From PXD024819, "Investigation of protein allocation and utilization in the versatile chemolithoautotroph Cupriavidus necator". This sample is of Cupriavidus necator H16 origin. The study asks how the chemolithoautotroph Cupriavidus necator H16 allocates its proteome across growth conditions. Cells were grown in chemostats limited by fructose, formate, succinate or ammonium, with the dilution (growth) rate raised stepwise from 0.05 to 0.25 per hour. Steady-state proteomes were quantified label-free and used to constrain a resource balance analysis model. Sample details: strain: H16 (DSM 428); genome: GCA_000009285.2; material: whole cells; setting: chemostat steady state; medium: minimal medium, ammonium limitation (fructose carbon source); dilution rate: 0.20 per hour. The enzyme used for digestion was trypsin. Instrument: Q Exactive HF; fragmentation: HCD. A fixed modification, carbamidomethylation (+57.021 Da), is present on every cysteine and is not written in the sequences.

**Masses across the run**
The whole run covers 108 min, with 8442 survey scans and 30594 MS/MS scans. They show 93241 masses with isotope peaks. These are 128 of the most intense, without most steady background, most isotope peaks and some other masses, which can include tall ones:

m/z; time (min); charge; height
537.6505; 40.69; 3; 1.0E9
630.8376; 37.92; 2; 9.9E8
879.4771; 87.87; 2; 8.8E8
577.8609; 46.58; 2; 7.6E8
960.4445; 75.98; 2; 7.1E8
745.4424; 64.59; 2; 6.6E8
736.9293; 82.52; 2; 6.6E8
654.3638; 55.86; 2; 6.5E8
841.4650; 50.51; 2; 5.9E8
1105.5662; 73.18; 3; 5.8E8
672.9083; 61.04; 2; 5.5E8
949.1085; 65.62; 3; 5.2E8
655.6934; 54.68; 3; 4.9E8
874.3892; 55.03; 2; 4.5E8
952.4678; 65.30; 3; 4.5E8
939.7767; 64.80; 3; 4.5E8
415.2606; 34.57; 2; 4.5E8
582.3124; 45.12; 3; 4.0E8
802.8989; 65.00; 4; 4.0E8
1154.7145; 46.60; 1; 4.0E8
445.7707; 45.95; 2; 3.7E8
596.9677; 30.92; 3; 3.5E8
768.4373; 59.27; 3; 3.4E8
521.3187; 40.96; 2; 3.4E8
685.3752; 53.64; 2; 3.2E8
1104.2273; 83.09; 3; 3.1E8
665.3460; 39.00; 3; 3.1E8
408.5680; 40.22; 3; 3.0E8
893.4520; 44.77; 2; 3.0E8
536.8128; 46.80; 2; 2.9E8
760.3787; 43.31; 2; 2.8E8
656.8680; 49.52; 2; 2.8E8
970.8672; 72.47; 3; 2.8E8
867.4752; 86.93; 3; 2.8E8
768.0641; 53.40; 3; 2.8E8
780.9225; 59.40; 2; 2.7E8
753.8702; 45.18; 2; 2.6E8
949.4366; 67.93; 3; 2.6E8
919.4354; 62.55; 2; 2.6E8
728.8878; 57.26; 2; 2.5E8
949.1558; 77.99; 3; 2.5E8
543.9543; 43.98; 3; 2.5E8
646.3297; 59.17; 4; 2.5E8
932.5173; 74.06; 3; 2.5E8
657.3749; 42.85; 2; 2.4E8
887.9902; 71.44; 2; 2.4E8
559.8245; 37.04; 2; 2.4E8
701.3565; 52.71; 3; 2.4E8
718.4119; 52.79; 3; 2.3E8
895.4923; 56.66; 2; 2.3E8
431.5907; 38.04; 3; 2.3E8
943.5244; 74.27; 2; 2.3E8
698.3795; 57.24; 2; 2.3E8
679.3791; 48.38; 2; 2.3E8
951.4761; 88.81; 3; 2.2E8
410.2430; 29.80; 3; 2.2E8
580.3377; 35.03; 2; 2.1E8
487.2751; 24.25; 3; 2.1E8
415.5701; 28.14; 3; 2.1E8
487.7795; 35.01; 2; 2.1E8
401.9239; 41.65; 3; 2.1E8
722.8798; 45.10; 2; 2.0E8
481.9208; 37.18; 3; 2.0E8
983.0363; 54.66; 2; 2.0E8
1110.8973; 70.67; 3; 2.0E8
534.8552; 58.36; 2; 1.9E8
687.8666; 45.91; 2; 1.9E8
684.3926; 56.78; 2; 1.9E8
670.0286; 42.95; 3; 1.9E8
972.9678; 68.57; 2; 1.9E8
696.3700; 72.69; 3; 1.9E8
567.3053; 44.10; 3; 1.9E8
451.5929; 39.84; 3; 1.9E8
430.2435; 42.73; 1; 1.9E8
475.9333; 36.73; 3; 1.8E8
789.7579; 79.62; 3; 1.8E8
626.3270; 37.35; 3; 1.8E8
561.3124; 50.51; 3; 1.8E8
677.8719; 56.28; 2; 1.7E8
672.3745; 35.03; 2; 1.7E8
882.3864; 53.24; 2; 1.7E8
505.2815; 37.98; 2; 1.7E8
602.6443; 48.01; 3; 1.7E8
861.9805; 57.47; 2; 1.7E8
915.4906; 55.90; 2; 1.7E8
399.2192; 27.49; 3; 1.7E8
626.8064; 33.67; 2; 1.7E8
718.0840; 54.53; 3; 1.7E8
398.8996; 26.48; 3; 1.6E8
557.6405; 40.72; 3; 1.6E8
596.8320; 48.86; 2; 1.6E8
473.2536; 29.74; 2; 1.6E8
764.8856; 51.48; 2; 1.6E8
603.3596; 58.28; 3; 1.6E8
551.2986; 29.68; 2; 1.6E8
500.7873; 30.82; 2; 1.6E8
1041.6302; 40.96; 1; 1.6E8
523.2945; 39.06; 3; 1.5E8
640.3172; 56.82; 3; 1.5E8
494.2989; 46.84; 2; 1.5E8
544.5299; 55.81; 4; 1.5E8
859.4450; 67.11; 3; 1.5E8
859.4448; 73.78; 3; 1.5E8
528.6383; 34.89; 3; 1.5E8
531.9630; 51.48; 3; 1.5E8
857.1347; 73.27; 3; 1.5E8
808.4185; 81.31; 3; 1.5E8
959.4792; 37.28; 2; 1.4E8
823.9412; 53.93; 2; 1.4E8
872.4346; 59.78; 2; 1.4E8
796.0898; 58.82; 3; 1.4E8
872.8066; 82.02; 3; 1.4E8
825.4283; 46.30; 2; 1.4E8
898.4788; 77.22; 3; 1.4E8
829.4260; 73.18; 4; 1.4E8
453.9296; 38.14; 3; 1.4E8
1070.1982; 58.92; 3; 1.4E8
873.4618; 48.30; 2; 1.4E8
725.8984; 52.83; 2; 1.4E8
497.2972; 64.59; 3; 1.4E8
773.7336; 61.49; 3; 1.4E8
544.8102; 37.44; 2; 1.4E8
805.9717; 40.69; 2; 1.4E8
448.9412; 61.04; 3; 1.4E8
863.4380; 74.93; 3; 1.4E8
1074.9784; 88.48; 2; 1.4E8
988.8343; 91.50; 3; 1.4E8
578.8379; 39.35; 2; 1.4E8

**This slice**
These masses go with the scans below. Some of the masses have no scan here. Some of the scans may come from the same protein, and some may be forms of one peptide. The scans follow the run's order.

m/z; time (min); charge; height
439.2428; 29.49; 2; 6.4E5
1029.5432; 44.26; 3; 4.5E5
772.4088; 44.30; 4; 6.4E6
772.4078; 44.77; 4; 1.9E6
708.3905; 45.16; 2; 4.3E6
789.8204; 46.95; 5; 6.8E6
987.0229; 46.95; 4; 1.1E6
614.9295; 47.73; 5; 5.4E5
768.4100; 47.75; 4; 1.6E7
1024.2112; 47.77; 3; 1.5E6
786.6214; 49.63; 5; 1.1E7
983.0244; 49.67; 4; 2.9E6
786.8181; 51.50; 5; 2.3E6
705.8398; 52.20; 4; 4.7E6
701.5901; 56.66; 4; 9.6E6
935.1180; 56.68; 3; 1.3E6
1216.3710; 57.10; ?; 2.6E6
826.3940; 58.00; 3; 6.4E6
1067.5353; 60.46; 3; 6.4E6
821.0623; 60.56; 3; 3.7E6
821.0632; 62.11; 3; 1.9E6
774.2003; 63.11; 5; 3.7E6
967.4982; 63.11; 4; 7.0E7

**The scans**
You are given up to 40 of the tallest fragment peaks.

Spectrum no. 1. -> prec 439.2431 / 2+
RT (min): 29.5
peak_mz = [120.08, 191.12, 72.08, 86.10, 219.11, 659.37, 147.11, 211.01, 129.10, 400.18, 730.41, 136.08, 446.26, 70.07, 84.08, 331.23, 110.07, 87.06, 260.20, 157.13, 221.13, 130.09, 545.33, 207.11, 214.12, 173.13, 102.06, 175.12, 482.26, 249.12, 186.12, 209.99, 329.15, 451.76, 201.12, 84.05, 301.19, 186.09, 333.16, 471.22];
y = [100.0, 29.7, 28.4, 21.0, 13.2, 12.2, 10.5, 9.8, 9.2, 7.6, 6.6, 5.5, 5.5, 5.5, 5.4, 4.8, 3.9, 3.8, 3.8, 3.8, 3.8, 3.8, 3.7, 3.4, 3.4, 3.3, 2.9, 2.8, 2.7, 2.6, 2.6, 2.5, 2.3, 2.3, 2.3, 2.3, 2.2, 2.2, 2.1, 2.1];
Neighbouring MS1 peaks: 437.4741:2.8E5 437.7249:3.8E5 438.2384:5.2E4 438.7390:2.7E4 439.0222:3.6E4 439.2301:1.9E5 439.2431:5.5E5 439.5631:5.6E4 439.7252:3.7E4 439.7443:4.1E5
What each peak is:
* 147.11 = y1 +K
* 260.20 = y2 +I
* 331.23 = y3 +A
* 446.26 = y4 +D
* 545.33 = y5 +V
* 659.37 = y6 +N
* 730.41 = y7 +A
* 219.11 = b2 +FA
* 333.16 = b3 +N
* 129.10 = y1-H2O
* 130.09 = y1-NH3
* 191.12 = a2
* 186.09 = internal AN
* 186.12 = internal NV-CO
* 214.12 = internal NV
* 329.15 = internal NVD
* 400.18 = internal ANVD
* 72.08 = immonium V
* 84.08 = immonium K-NH3
* 86.10 = immonium L/I
* 87.06 = immonium N
* 120.08 = immonium F
Proposed peptide: FANVDAIK 99%
Protein: Succinate dehydrogenase flavoprotein subunit (sdhA, Q0K8F9)

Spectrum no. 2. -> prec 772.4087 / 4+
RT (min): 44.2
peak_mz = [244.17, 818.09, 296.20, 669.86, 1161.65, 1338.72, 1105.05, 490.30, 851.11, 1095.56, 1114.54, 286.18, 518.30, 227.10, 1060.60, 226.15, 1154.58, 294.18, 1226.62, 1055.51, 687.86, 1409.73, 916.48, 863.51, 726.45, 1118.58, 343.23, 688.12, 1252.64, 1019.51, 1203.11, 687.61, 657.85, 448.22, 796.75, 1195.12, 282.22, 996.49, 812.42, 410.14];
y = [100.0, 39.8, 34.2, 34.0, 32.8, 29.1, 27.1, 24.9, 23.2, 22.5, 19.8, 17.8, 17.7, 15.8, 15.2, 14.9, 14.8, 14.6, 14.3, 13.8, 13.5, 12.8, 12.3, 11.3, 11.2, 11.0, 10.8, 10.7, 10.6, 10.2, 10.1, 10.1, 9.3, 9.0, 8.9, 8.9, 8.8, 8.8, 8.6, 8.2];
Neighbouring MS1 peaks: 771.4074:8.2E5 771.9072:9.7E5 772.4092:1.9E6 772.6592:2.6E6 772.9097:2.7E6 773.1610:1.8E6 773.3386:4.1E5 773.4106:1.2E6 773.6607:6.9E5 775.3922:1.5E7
What each peak is:
* 244.17 = y2 +PK
* 343.23 = y3 +V
* 726.45 = y7
* 863.51 = y8 +H
* 1338.72 = y12
* 669.86 = y12(2+)
* 1226.62 = y22(2+)
* 818.09 = y22(3+)
* 851.11 = y23(3+) +V
* 916.48 = y25(3+) +PV
* 687.61 = y25(4+)
* 227.10 = b2 +EP
* 226.15 = y2-H2O
* 1118.58 = y20-H2O(2+)
* 518.30 = b5-H2O
* 296.20 = internal PVV
* 687.86 = y25(4+) isotope
* 688.12 = y25(4+) 2nd isotope
Proposed peptide: EPIPVVPTIHYQM[Oxidation]GGIPTNYHGQVVVPK 90%
Protein: Succinate dehydrogenase flavoprotein subunit (sdhA, Q0K8F9)

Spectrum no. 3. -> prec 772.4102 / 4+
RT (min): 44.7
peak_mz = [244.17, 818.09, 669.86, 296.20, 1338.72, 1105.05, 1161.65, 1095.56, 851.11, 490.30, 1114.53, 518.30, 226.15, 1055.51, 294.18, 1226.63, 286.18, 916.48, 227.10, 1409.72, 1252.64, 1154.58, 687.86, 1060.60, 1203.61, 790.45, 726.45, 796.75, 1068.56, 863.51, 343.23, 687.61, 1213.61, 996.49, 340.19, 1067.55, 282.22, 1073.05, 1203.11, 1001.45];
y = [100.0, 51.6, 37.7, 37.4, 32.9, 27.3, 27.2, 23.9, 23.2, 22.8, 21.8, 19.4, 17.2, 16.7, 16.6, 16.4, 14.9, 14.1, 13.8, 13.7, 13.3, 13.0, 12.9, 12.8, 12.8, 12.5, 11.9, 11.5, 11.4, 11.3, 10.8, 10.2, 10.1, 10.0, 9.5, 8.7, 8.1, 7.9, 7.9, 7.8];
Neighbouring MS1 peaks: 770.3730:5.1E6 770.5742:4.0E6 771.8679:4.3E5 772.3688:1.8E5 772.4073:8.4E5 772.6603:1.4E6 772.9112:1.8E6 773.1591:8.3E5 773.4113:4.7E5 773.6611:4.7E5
The same precursor as scan 2. The peaks in common include that scan's y8, y12, y12(2+), y22(2+), y22(3+), y23(3+), y25(3+) and y25(4+).
What each peak is:
* 244.17 = y2 +PK
* 343.23 = y3 +V
* 726.45 = y7
* 863.51 = y8 +H
* 1338.72 = y12
* 669.86 = y12(2+)
* 1226.63 = y22(2+)
* 818.09 = y22(3+)
* 851.11 = y23(3+) +V
* 916.48 = y25(3+) +PV
* 687.61 = y25(4+)
* 227.10 = b2 +EP
* 340.19 = b3 +I
* 226.15 = y2-H2O
* 518.30 = b5-H2O
* 296.20 = internal PVV
* 687.86 = y25(4+) isotope
Proposed peptide: EPIPVVPTIHYQM[Oxidation]GGIPTNYHGQVVVPK 90%
Protein: Succinate dehydrogenase flavoprotein subunit (sdhA, Q0K8F9)

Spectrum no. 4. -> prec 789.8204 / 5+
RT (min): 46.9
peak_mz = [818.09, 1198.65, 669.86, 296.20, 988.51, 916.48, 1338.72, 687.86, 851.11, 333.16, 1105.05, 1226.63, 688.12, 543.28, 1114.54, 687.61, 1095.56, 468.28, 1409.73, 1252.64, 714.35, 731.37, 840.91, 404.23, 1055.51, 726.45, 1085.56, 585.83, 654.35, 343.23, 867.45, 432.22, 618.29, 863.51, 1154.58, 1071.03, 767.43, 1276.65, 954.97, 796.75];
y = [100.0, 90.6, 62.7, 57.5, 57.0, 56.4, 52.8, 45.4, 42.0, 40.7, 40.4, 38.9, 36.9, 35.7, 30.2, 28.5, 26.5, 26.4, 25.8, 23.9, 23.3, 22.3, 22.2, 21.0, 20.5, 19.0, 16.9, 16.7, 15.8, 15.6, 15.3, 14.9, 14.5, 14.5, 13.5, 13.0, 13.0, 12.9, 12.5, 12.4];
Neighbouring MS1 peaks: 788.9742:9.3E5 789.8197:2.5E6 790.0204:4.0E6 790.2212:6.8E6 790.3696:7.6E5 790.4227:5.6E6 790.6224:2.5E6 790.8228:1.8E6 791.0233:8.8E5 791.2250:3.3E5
Compared with scan 3, the neutral mass is about 858.45 Da heavier. The peaks in common include scan 3's y7, y8, y12, y12(2+), y22(2+), y22(3+), y23(3+) and y25(3+). Moved by the same mass: scan 3's b2 to 1085.56 (b10 here), b3 to 1198.65 (b11 here).
What each peak is:
* 343.23 = y3 +VPK
* 726.45 = y7
* 863.51 = y8 +H
* 1338.72 = y12
* 669.86 = y12(2+)
* 1071.03 = y19(2+)
* 1226.63 = y22(2+) +PTI
* 818.09 = y22(3+)
* 851.11 = y23(3+) +V
* 916.48 = y25(3+) +PV
* 333.16 = b3 +FAN
* 432.22 = b4 +V
* 618.29 = b6 +DA
* 731.37 = b7 +I
* 988.51 = b9 +KE
* 1085.56 = b10 +P
* 543.28 = b10(2+)
* 1198.65 = b11 +I
* 404.23 = a4
* 296.20 = internal PVV
* 468.28 = internal IKEP
Proposed peptide: FANVDAIKEPIPVVPTIHYQM[Oxidation]GGIPTNYHGQVVVPK 90%
Protein: Succinate dehydrogenase flavoprotein subunit (sdhA, Q0K8F9)

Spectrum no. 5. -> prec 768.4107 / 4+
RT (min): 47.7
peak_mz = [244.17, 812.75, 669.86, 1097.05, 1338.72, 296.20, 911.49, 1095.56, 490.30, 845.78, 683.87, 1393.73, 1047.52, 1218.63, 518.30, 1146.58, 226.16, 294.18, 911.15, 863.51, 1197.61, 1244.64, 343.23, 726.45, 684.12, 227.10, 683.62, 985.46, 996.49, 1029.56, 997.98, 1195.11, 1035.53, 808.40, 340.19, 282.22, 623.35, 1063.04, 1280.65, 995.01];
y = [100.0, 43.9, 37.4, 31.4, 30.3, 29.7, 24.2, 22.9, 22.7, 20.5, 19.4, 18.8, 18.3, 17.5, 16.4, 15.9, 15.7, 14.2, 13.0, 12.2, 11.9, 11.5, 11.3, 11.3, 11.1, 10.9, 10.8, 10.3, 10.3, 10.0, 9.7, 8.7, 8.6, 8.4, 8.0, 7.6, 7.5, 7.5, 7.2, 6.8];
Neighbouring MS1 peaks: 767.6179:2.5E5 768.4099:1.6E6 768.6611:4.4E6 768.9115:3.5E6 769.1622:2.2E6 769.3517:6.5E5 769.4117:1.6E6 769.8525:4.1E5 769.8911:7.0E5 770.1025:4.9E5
Against scan 2, the neutral mass is about 15.99 Da lighter. Recurring here: that scan's b2, y2, y3, y7, y8, y12 and y12(2+). Moved by the same mass, divided by the ion's charge: that scan's y22(2+) to 1218.63, y22(3+) to 812.75, y23(3+) to 845.78, y25(3+) to 911.15, y25(4+) to 683.62.
What each peak is:
* 244.17 = y2 +PK
* 343.23 = y3 +V
* 726.45 = y7
* 863.51 = y8 +H
* 1338.72 = y12
* 669.86 = y12(2+)
* 1063.04 = y19(2+)
* 1218.63 = y22(2+) +PTI
* 812.75 = y22(3+)
* 845.78 = y23(3+) +V
* 911.15 = y25(3+) +PV
* 683.62 = y25(4+)
* 227.10 = b2 +EP
* 340.19 = b3 +I
* 226.16 = y2-H2O
* 518.30 = b5-H2O
* 1095.56 = b20-H2O(2+)
* 296.20 = internal PVV
* 683.87 = y25(4+) isotope
* 684.12 = y25(4+) 2nd isotope
* 911.49 = y25(3+) isotope
Proposed peptide: EPIPVVPTIHYQMGGIPTNYHGQVVVPK 90%
Protein: Succinate dehydrogenase flavoprotein subunit (sdhA, Q0K8F9)

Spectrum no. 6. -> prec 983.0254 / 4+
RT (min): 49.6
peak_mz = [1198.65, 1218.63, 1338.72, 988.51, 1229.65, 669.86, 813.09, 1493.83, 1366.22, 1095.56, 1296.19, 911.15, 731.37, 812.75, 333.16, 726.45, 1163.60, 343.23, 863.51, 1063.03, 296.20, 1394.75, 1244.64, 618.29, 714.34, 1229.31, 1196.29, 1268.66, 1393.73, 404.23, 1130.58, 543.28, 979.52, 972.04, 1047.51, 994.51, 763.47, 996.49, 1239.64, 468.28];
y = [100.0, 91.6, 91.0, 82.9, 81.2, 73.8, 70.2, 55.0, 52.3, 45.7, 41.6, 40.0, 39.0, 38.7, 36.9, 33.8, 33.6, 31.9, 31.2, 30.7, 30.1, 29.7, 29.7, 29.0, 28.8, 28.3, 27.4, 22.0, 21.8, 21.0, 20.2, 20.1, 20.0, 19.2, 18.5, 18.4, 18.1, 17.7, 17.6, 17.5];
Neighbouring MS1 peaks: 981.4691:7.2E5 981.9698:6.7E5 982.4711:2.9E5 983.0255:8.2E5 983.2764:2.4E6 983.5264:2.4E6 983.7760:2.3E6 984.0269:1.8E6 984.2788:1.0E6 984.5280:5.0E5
Against scan 4, the neutral mass is about 15.99 Da lighter. Recurring here: that scan's b9, b10(2+), b11, y3, y7, y8, y12 and y12(2+). Shifted by that mass, divided by the ion's charge: that scan's y19(2+) to 1063.03, y22(2+) to 1218.63, y22(3+) to 812.75, y25(3+) to 911.15.
What each peak is:
* 343.23 = y3 +VPK
* 726.45 = y7
* 863.51 = y8 +H
* 1338.72 = y12
* 669.86 = y12(2+)
* 994.51 = y18(2+)
* 1063.03 = y19(2+) +H
* 1218.63 = y22(2+) +PTI
* 812.75 = y22(3+)
* 1366.22 = y25(2+) +PVV
* 911.15 = y25(3+)
* 333.16 = b3 +FAN
* 618.29 = b6 +VDA
* 731.37 = b7 +I
* 988.51 = b9 +KE
* 543.28 = b10(2+) +P
* 1198.65 = b11 +I
* 1493.83 = b14 +PVV
* 1239.64 = b23(2+)
* 1296.19 = b24(2+) +I
* 1196.29 = b33(3+)
* 1229.31 = b34(3+) +V
* 714.34 = b7-NH3
* 296.20 = internal PVV
* 468.28 = internal IKEP
* 813.09 = y22(3+) isotope
* 1229.65 = b34(3+) isotope
Proposed peptide: FANVDAIKEPIPVVPTIHYQMGGIPTNYHGQVVVPK 90%
Protein: Succinate dehydrogenase flavoprotein subunit (sdhA, Q0K8F9)

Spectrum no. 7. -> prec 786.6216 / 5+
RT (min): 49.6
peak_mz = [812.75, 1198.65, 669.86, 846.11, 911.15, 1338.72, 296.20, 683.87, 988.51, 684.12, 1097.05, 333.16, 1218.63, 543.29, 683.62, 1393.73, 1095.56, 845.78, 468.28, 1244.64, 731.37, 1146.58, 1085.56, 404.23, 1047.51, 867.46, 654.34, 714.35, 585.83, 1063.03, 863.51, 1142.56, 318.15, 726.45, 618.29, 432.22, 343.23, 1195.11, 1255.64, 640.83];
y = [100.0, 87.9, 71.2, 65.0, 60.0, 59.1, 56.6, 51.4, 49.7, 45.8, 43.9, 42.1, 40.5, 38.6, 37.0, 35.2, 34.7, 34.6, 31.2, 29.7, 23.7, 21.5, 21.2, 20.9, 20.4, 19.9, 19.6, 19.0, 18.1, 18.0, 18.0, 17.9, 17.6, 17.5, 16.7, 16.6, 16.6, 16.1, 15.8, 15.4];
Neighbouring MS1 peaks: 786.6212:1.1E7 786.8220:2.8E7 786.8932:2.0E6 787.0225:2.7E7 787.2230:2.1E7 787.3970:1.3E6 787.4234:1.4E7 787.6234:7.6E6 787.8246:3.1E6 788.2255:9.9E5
Same neutral mass as scan 6, in a different charge state and at about the same time. Recurring here: scan 6's y7, y8, y12, y12(2+), y19(2+), y22(2+), y22(3+) and y25(3+).
What each peak is:
* 343.23 = y3 +VPK
* 726.45 = y7
* 863.51 = y8 +H
* 1338.72 = y12
* 669.86 = y12(2+)
* 1063.03 = y19(2+)
* 1218.63 = y22(2+) +PTI
* 812.75 = y22(3+)
* 845.78 = y23(3+) +V
* 911.15 = y25(3+) +PV
* 333.16 = b3 +FAN
* 432.22 = b4 +V
* 618.29 = b6 +DA
* 731.37 = b7 +I
* 988.51 = b9 +KE
* 1085.56 = b10 +P
* 543.29 = b10(2+)
* 1198.65 = b11 +I
* 714.35 = b7-NH3
* 404.23 = a4
* 296.20 = internal PVV
* 468.28 = internal IKEP
* 846.11 = y23(3+) isotope
Proposed peptide: FANVDAIKEPIPVVPTIHYQMGGIPTNYHGQVVVPK 90%
Protein: Succinate dehydrogenase flavoprotein subunit (sdhA, Q0K8F9)

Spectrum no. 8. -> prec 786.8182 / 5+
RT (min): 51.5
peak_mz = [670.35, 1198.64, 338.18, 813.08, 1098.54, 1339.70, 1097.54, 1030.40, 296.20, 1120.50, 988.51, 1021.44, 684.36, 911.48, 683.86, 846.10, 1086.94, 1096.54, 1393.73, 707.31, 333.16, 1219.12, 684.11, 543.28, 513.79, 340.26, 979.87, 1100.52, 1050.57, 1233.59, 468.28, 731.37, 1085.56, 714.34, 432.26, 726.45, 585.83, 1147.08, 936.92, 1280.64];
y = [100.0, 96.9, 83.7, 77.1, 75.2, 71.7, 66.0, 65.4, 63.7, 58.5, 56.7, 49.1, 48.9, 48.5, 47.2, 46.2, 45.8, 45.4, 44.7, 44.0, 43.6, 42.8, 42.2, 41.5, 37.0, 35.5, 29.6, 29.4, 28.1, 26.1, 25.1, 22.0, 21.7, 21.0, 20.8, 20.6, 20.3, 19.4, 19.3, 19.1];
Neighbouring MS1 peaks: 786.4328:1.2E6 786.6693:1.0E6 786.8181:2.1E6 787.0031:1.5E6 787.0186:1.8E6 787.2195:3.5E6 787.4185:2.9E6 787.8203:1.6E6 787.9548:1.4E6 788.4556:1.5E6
Against scan 6, the neutral mass is about 0.98 Da heavier. Shared peaks include scan 6's b3, b7, b9, b10(2+), b11 and y7. Shifted by that mass, divided by the ion's charge: that scan's y12 to 1339.70, y12(2+) to 670.35, y22(2+) to 1219.12, y22(3+) to 813.08, y25(3+) to 911.48.
What each peak is:
* 726.45 = y7
* 432.26 = y8(2+) +H
* 513.79 = y9(2+) +Y
* 1339.70 = y12 +PTN[Deamidated]
* 670.35 = y12(2+)
* 1219.12 = y22(2+)
* 813.08 = y22(3+)
* 846.10 = y23(3+) +V
* 911.48 = y25(3+) +PV
* 333.16 = b3 +FAN
* 731.37 = b7
* 988.51 = b9 +KE
* 1085.56 = b10 +P
* 543.28 = b10(2+)
* 1198.64 = b11 +I
* 714.34 = b7-NH3
* 296.20 = internal PVV
* 468.28 = internal IKEP
Proposed peptide: FANVDAIKEPIPVVPTIHYQMGGIPTN[Deamidated]YHGQVVVPK 85%
Protein: Succinate dehydrogenase flavoprotein subunit (sdhA, Q0K8F9)

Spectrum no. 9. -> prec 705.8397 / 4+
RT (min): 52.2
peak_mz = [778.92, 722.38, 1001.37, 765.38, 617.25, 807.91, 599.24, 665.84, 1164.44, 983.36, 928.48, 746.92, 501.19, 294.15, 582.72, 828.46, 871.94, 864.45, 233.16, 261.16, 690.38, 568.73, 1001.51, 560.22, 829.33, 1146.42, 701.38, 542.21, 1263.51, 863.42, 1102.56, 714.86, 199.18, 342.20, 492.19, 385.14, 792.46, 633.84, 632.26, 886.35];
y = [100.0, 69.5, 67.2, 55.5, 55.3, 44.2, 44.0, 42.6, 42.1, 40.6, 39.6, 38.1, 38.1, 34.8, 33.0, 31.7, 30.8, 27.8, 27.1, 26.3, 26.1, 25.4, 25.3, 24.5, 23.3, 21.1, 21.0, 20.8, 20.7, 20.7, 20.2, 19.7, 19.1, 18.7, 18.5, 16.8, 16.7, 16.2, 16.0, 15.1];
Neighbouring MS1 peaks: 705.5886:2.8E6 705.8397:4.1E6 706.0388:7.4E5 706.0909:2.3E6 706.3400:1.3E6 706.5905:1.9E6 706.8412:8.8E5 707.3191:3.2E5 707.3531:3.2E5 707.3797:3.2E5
What each peak is:
* 294.15 = y2 +M[Oxidation]K
* 765.38 = y7
* 864.45 = y8 +V
* 1001.51 = y9 +H
* 1102.56 = y10 +T
* 665.84 = y12(2+) +DL
* 722.38 = y13(2+) +L
* 778.92 = y14(2+) +L
* 828.46 = y15(2+) +V
* 560.22 = b5
* 617.25 = b6 +G
* 829.33 = b8 +PN[Deamidated]
* 886.35 = b9 +G
* 1001.37 = b10 +D
* 501.19 = b10(2+)
* 1164.44 = b11 +Y
* 582.72 = b11(2+)
* 1263.51 = b12 +V
* 632.26 = b12(2+)
* 701.38 = y7-CH4SO
* 633.84 = y12-CH4SO(2+)
* 690.38 = y13-CH4SO(2+)
* 746.92 = y14-CH4SO(2+)
* 542.21 = b5-H2O
* 599.24 = b6-H2O
* 983.36 = b10-H2O
* 492.19 = b10-H2O(2+)
* 1146.42 = b11-H2O
* 342.20 = internal LLD
* 385.14 = internal PN[Deamidated]GD
Proposed peptide: EGRGCGPN[Deamidated]GDYVLLDLTHVGAETIM[Oxidation]K with an M+1 precursor 90%
Protein: Succinate dehydrogenase flavoprotein subunit (sdhA, Q0K8F9)

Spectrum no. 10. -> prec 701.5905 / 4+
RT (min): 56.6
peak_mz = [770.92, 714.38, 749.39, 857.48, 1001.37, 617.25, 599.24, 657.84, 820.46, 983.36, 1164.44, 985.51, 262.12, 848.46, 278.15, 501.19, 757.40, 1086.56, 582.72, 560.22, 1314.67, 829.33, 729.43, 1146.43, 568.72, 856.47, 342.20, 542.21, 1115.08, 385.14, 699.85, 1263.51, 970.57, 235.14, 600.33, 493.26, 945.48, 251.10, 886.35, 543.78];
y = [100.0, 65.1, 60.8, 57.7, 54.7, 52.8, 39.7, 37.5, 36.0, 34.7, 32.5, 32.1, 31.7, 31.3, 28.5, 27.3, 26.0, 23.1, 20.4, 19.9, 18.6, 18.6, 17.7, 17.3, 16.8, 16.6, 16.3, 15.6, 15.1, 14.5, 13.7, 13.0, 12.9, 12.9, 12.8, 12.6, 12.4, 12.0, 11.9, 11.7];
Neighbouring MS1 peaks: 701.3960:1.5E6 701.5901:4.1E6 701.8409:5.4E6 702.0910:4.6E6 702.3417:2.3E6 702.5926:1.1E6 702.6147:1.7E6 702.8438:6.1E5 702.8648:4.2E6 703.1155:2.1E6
What each peak is:
* 278.15 = y2 +MK
* 749.39 = y7
* 848.46 = y8 +V
* 985.51 = y9 +H
* 493.26 = y9(2+)
* 1086.56 = y10 +T
* 543.78 = y10(2+)
* 600.33 = y11(2+) +L
* 1314.67 = y12 +D
* 657.84 = y12(2+)
* 714.38 = y13(2+) +L
* 770.92 = y14(2+) +L
* 820.46 = y15(2+) +V
* 560.22 = b5
* 617.25 = b6 +G
* 829.33 = b8 +PN[Deamidated]
* 886.35 = b9 +G
* 1001.37 = b10 +D
* 501.19 = b10(2+)
* 1164.44 = b11 +Y
* 582.72 = b11(2+)
* 1263.51 = b12 +V
* 542.21 = b5-H2O
* 599.24 = b6-H2O
* 983.36 = b10-H2O
* 1146.43 = b11-H2O
* 342.20 = internal LLD
* 385.14 = internal PN[Deamidated]GD
Proposed peptide: EGRGCGPN[Deamidated]GDYVLLDLTHVGAETIMK 98%
Protein: Succinate dehydrogenase flavoprotein subunit (sdhA, Q0K8F9)

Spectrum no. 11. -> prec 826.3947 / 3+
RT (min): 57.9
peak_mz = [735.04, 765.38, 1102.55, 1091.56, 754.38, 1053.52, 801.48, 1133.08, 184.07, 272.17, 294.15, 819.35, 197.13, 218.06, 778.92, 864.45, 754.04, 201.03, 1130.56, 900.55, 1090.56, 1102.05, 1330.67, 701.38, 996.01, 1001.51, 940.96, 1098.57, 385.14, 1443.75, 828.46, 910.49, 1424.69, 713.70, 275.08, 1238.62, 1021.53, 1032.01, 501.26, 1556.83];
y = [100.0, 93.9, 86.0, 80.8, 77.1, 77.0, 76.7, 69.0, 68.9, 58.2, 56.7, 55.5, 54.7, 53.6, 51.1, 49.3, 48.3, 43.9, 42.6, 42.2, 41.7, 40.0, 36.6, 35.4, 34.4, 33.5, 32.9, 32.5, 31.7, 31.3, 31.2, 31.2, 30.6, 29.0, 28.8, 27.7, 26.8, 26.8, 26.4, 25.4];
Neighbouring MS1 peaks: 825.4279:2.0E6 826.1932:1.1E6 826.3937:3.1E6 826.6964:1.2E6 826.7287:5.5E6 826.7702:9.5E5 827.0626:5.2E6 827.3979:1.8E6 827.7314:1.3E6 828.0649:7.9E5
What each peak is:
* 294.15 = y2 +M[Oxidation]K
* 765.38 = y7
* 864.45 = y8 +V
* 1001.51 = y9 +H
* 501.26 = y9(2+)
* 1102.55 = y10 +T
* 1330.67 = y12 +DL
* 1443.75 = y13 +L
* 1556.83 = y14 +L
* 778.92 = y14(2+)
* 828.46 = y15(2+) +V
* 996.01 = y18(2+) +GDY
* 1053.52 = y19(2+) +N[Deamidated]
* 1102.05 = y20(2+) +P
* 735.04 = y20(3+)
* 1130.56 = y21(2+) +G
* 754.04 = y21(3+)
* 218.06 = b2 +GC
* 275.08 = b3 +G
* 701.38 = y7-CH4SO
* 1021.53 = y19-CH4SO(2+)
* 1098.57 = y21-CH4SO(2+)
* 385.14 = internal PN[Deamidated]GD
* 754.38 = y21(3+) isotope
Proposed peptide: GCGPN[Deamidated]GDYVLLDLTHVGAETIM[Oxidation]K 98%
Protein: Succinate dehydrogenase flavoprotein subunit (sdhA, Q0K8F9)

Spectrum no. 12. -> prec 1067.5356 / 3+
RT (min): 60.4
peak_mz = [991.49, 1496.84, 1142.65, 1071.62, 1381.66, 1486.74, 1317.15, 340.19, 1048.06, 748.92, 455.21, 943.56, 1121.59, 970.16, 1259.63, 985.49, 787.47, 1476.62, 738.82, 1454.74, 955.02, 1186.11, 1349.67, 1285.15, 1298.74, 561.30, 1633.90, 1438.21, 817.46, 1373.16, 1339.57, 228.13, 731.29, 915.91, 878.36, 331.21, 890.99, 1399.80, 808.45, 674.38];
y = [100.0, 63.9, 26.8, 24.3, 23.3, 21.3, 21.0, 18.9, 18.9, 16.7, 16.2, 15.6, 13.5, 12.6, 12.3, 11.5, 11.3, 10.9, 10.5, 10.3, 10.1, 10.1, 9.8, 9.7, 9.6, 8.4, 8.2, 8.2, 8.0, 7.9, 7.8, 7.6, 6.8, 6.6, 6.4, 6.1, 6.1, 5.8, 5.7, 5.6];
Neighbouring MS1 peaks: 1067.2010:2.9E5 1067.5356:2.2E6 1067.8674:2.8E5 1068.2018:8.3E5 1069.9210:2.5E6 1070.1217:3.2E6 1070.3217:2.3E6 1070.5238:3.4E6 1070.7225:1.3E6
What each peak is:
* 331.21 = y3 +GVR
* 561.30 = y5 +TE
* 674.38 = y6 +I
* 787.47 = y7 +L
* 943.56 = y9 +GV
* 1071.62 = y11 +GA
* 1142.65 = y12 +A
* 1298.74 = y14 +GV
* 1399.80 = y15 +T
* 1496.84 = y16 +P
* 748.92 = y16(2+)
* 1633.90 = y17 +H
* 817.46 = y17(2+)
* 890.99 = y18(2+) +F
* 955.02 = y19(2+) +Q
* 1048.06 = y20(2+) +W
* 1121.59 = y21(2+) +F
* 1186.11 = y22(2+) +E
* 1259.63 = y23(2+) +M[Oxidation]
* 1317.15 = y24(2+) +D
* 1381.66 = y25(2+) +E
* 1438.21 = y26(2+) +L
* 1486.74 = y27(2+) +P
* 991.49 = y27(3+)
* 228.13 = b3 +AGV
* 808.45 = y17-H2O(2+)
* 1285.15 = y24-CH4SO(2+)
* 1349.67 = y25-CH4SO(2+)
* 1373.16 = y25-NH3(2+)
* 1454.74 = y27-CH4SO(2+)
* 340.19 = internal PLE
* 455.21 = internal PLED
* 731.29 = internal PLEDM[Oxidation]E
Proposed peptide: AGVPLEDM[Oxidation]EFWQFHPTGVAGAGVLITEGVR with an M+1 precursor 99%
Protein: Succinate dehydrogenase flavoprotein subunit (sdhA, Q0K8F9)

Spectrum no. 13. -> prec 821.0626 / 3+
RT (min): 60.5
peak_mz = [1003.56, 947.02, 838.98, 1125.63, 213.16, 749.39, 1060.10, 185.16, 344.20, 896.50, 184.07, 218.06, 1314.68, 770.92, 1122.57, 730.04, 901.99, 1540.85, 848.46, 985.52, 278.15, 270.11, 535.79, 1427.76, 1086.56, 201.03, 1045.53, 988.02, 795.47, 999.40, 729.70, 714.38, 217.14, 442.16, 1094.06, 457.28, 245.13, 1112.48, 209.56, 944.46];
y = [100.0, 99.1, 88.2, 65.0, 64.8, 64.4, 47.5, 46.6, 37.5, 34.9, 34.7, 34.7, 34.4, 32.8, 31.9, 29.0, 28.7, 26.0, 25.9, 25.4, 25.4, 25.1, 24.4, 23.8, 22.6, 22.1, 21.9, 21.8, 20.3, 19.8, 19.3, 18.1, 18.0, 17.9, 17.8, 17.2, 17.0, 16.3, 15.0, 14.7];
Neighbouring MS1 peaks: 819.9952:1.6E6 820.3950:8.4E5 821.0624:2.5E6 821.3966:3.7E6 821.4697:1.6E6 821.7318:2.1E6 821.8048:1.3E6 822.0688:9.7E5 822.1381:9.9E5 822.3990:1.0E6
Against scan 11, the neutral mass is about 16.00 Da lighter. Recurring here: that scan's b2. Moved by the same mass: that scan's y2 to 278.15, y7 to 749.39, y8 to 848.46, y9 to 985.52, y10 to 1086.56.
What each peak is:
* 278.15 = y2 +MK
* 749.39 = y7
* 848.46 = y8 +V
* 985.52 = y9 +H
* 1086.56 = y10 +T
* 1314.68 = y12 +DL
* 1427.76 = y13 +L
* 714.38 = y13(2+)
* 1540.85 = y14 +L
* 770.92 = y14(2+)
* 901.99 = y16(2+) +YV
* 988.02 = y18(2+) +GD
* 1045.53 = y19(2+) +N[Deamidated]
* 1094.06 = y20(2+) +P
* 729.70 = y20(3+)
* 1122.57 = y21(2+) +G
* 218.06 = b2 +GC
* 270.11 = internal GPN[Deamidated]
* 730.04 = y20(3+) isotope
Proposed peptide: GCGPN[Deamidated]GDYVLLDLTHVGAETIMK 99%
Protein: Succinate dehydrogenase flavoprotein subunit (sdhA, Q0K8F9)

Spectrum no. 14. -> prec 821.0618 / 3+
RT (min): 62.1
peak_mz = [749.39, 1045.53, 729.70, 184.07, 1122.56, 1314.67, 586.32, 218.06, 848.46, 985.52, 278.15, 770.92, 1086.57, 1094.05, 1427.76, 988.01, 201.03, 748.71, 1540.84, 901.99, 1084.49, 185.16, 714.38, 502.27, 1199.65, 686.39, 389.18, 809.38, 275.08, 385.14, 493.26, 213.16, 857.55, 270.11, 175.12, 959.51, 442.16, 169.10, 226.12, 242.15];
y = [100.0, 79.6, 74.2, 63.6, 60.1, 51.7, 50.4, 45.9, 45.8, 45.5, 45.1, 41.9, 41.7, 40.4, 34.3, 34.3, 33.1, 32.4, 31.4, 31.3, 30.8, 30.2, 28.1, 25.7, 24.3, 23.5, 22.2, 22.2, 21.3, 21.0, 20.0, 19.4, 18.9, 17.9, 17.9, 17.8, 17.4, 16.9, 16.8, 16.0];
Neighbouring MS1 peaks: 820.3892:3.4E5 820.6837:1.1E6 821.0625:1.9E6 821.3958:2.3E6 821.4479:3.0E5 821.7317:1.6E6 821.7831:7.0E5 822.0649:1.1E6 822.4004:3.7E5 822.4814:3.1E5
The same precursor as scan 13, but 2 min later. Shared peaks include scan 13's y14, y14(2+), y16(2+), y18(2+), y19(2+), y20(2+), y20(3+) and y21(2+).
What each peak is:
* 278.15 = y2 +MK
* 749.39 = y7
* 848.46 = y8 +V
* 985.52 = y9 +H
* 493.26 = y9(2+)
* 1086.57 = y10 +T
* 1199.65 = y11 +L
* 1314.67 = y12 +D
* 1427.76 = y13 +L
* 714.38 = y13(2+)
* 1540.84 = y14 +L
* 770.92 = y14(2+)
* 901.99 = y16(2+) +YV
* 959.51 = y17(2+) +D
* 988.01 = y18(2+) +G
* 1045.53 = y19(2+) +N[Deamidated]
* 1094.05 = y20(2+) +P
* 729.70 = y20(3+)
* 1122.56 = y21(2+) +G
* 748.71 = y21(3+)
* 218.06 = b2 +GC
* 275.08 = b3 +G
* 185.16 = internal VL-CO
* 213.16 = internal VL
* 270.11 = internal GPN[Deamidated]
* 385.14 = internal PN[Deamidated]GD
Proposed peptide: GCGPN[Deamidated]GDYVLLDLTHVGAETIMK 99%
Protein: Succinate dehydrogenase flavoprotein subunit (sdhA, Q0K8F9)

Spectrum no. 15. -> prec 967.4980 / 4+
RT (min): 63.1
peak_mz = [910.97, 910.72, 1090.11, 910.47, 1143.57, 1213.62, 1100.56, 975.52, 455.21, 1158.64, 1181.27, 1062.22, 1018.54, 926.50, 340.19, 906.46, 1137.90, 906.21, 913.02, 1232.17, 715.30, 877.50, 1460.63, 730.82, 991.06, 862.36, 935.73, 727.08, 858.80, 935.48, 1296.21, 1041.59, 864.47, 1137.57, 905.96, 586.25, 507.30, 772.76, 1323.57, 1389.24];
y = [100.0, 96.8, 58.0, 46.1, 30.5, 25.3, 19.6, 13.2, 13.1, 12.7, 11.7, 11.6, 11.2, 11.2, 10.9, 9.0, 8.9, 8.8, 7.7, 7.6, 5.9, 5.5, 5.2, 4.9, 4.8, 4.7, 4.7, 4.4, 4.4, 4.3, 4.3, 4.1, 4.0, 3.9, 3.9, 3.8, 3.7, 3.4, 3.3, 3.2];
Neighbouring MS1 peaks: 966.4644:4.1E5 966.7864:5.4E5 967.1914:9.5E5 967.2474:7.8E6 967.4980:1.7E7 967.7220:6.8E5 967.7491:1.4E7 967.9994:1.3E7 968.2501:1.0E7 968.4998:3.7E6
What each peak is:
* 507.30 = y10(2+)
* 877.50 = y18(2+)
* 913.02 = y19(2+) +A
* 991.06 = y21(2+) +GV
* 1041.59 = y22(2+) +T
* 1090.11 = y23(2+) +P
* 727.08 = y23(3+)
* 1158.64 = y24(2+) +H
* 772.76 = y24(3+)
* 1232.17 = y25(2+) +F
* 1296.21 = y26(2+) +Q
* 864.47 = y26(3+)
* 1389.24 = y27(2+) +W
* 926.50 = y27(3+)
* 975.52 = y28(3+) +F
* 1018.54 = y29(3+) +E
* 1062.22 = y30(3+) +M
* 1100.56 = y31(3+) +D
* 1143.57 = y32(3+) +E
* 1181.27 = y33(3+) +L
* 1213.62 = y34(3+) +P
* 910.47 = y34(4+)
* 340.19 = internal PLE
* 455.21 = internal PLED
* 586.25 = internal PLEDM
* 715.30 = internal PLEDME
* 910.72 = y34(4+) isotope
* 910.97 = y34(4+) 2nd isotope
Proposed peptide: AGVPLEDMEFWQFHPTGVAGAGVLITEGVRGEGGILR with an M+1 precursor 90%
Protein: Succinate dehydrogenase flavoprotein subunit (sdhA, Q0K8F9)

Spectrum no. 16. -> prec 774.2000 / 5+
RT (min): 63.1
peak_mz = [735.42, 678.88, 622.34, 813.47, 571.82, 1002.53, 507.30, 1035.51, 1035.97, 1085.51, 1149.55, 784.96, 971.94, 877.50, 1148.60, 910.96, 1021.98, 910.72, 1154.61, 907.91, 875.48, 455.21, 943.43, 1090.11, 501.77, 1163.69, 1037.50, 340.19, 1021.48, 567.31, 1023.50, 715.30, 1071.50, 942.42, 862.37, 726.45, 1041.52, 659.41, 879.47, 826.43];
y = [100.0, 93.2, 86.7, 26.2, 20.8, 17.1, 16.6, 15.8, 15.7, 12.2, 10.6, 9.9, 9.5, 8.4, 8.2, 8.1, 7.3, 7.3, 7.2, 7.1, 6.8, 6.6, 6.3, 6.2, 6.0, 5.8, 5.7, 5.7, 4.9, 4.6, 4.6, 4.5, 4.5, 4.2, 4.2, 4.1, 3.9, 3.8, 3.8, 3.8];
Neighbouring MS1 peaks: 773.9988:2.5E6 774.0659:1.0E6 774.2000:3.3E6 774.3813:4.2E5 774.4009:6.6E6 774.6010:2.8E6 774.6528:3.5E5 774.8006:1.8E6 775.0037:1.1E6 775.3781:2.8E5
What each peak is:
* 507.30 = y10(2+)
* 571.82 = y11(2+) +E
* 622.34 = y12(2+) +T
* 678.88 = y13(2+) +I
* 735.42 = y14(2+) +L
* 784.96 = y15(2+) +V
* 813.47 = y16(2+) +G
* 877.50 = y18(2+) +GA
* 1090.11 = y23(2+)
* 567.31 = b6
* 942.42 = b9 +DME
* 943.43 = b16(2+)
* 971.94 = b17(2+) +G
* 1021.48 = b18(2+) +V
* 1085.51 = b20(2+) +AG
* 1149.55 = b22(2+) +AG
* 340.19 = internal PLE
* 455.21 = internal PLED
* 715.30 = internal PLEDME
* 1021.98 = b18(2+) isotope
Proposed peptide: AGVPLEDMEFWQFHPTGVAGAGVLITEGVRGEGGILR with an M+1 precursor 90%
Protein: Succinate dehydrogenase flavoprotein subunit (sdhA, Q0K8F9)

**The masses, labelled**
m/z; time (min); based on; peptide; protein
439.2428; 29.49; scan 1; FANVDAIK; sdhA
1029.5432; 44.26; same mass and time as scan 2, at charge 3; EPIPVVPTIHYQM[Oxidation]GGIPTNYHGQVVVPK; sdhA
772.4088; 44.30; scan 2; EPIPVVPTIHYQM[Oxidation]GGIPTNYHGQVVVPK; sdhA
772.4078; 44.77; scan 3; EPIPVVPTIHYQM[Oxidation]GGIPTNYHGQVVVPK; sdhA
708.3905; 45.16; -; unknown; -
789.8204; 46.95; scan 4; FANVDAIKEPIPVVPTIHYQM[Oxidation]GGIPTNYHGQVVVPK; sdhA
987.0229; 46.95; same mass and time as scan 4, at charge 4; FANVDAIKEPIPVVPTIHYQM[Oxidation]GGIPTNYHGQVVVPK; sdhA
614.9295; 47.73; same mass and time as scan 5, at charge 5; EPIPVVPTIHYQMGGIPTNYHGQVVVPK; sdhA
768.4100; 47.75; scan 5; EPIPVVPTIHYQMGGIPTNYHGQVVVPK; sdhA
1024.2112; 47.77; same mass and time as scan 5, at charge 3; EPIPVVPTIHYQMGGIPTNYHGQVVVPK; sdhA
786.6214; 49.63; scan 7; FANVDAIKEPIPVVPTIHYQMGGIPTNYHGQVVVPK; sdhA
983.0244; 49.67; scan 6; FANVDAIKEPIPVVPTIHYQMGGIPTNYHGQVVVPK; sdhA
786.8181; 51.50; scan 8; FANVDAIKEPIPVVPTIHYQMGGIPTN[Deamidated]YHGQVVVPK; sdhA
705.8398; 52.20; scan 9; EGRGCGPN[Deamidated]GDYVLLDLTHVGAETIM[Oxidation]K with an M+1 precursor; sdhA
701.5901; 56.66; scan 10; EGRGCGPN[Deamidated]GDYVLLDLTHVGAETIMK; sdhA
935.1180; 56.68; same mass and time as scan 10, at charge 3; EGRGCGPN[Deamidated]GDYVLLDLTHVGAETIMK; sdhA
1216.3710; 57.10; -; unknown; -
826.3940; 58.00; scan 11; GCGPN[Deamidated]GDYVLLDLTHVGAETIM[Oxidation]K; sdhA
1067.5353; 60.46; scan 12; AGVPLEDM[Oxidation]EFWQFHPTGVAGAGVLITEGVR with an M+1 precursor; sdhA
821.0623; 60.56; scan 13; GCGPN[Deamidated]GDYVLLDLTHVGAETIMK; sdhA
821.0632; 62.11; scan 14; GCGPN[Deamidated]GDYVLLDLTHVGAETIMK; sdhA
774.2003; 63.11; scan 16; AGVPLEDMEFWQFHPTGVAGAGVLITEGVRGEGGILR with an M+1 precursor; sdhA
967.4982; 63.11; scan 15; AGVPLEDMEFWQFHPTGVAGAGVLITEGVRGEGGILR with an M+1 precursor; sdhA

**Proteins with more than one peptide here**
- Scans 1, 2, 3, 4, 5, 6, 7, 8, 9, 10, 11, 12, 13, 14, 15 and 16: 7 peptides of Succinate dehydrogenase flavoprotein subunit (sdhA, Q0K8F9). These scans cover residues 234-270, 304-329 and 341-376 of its 592 residues.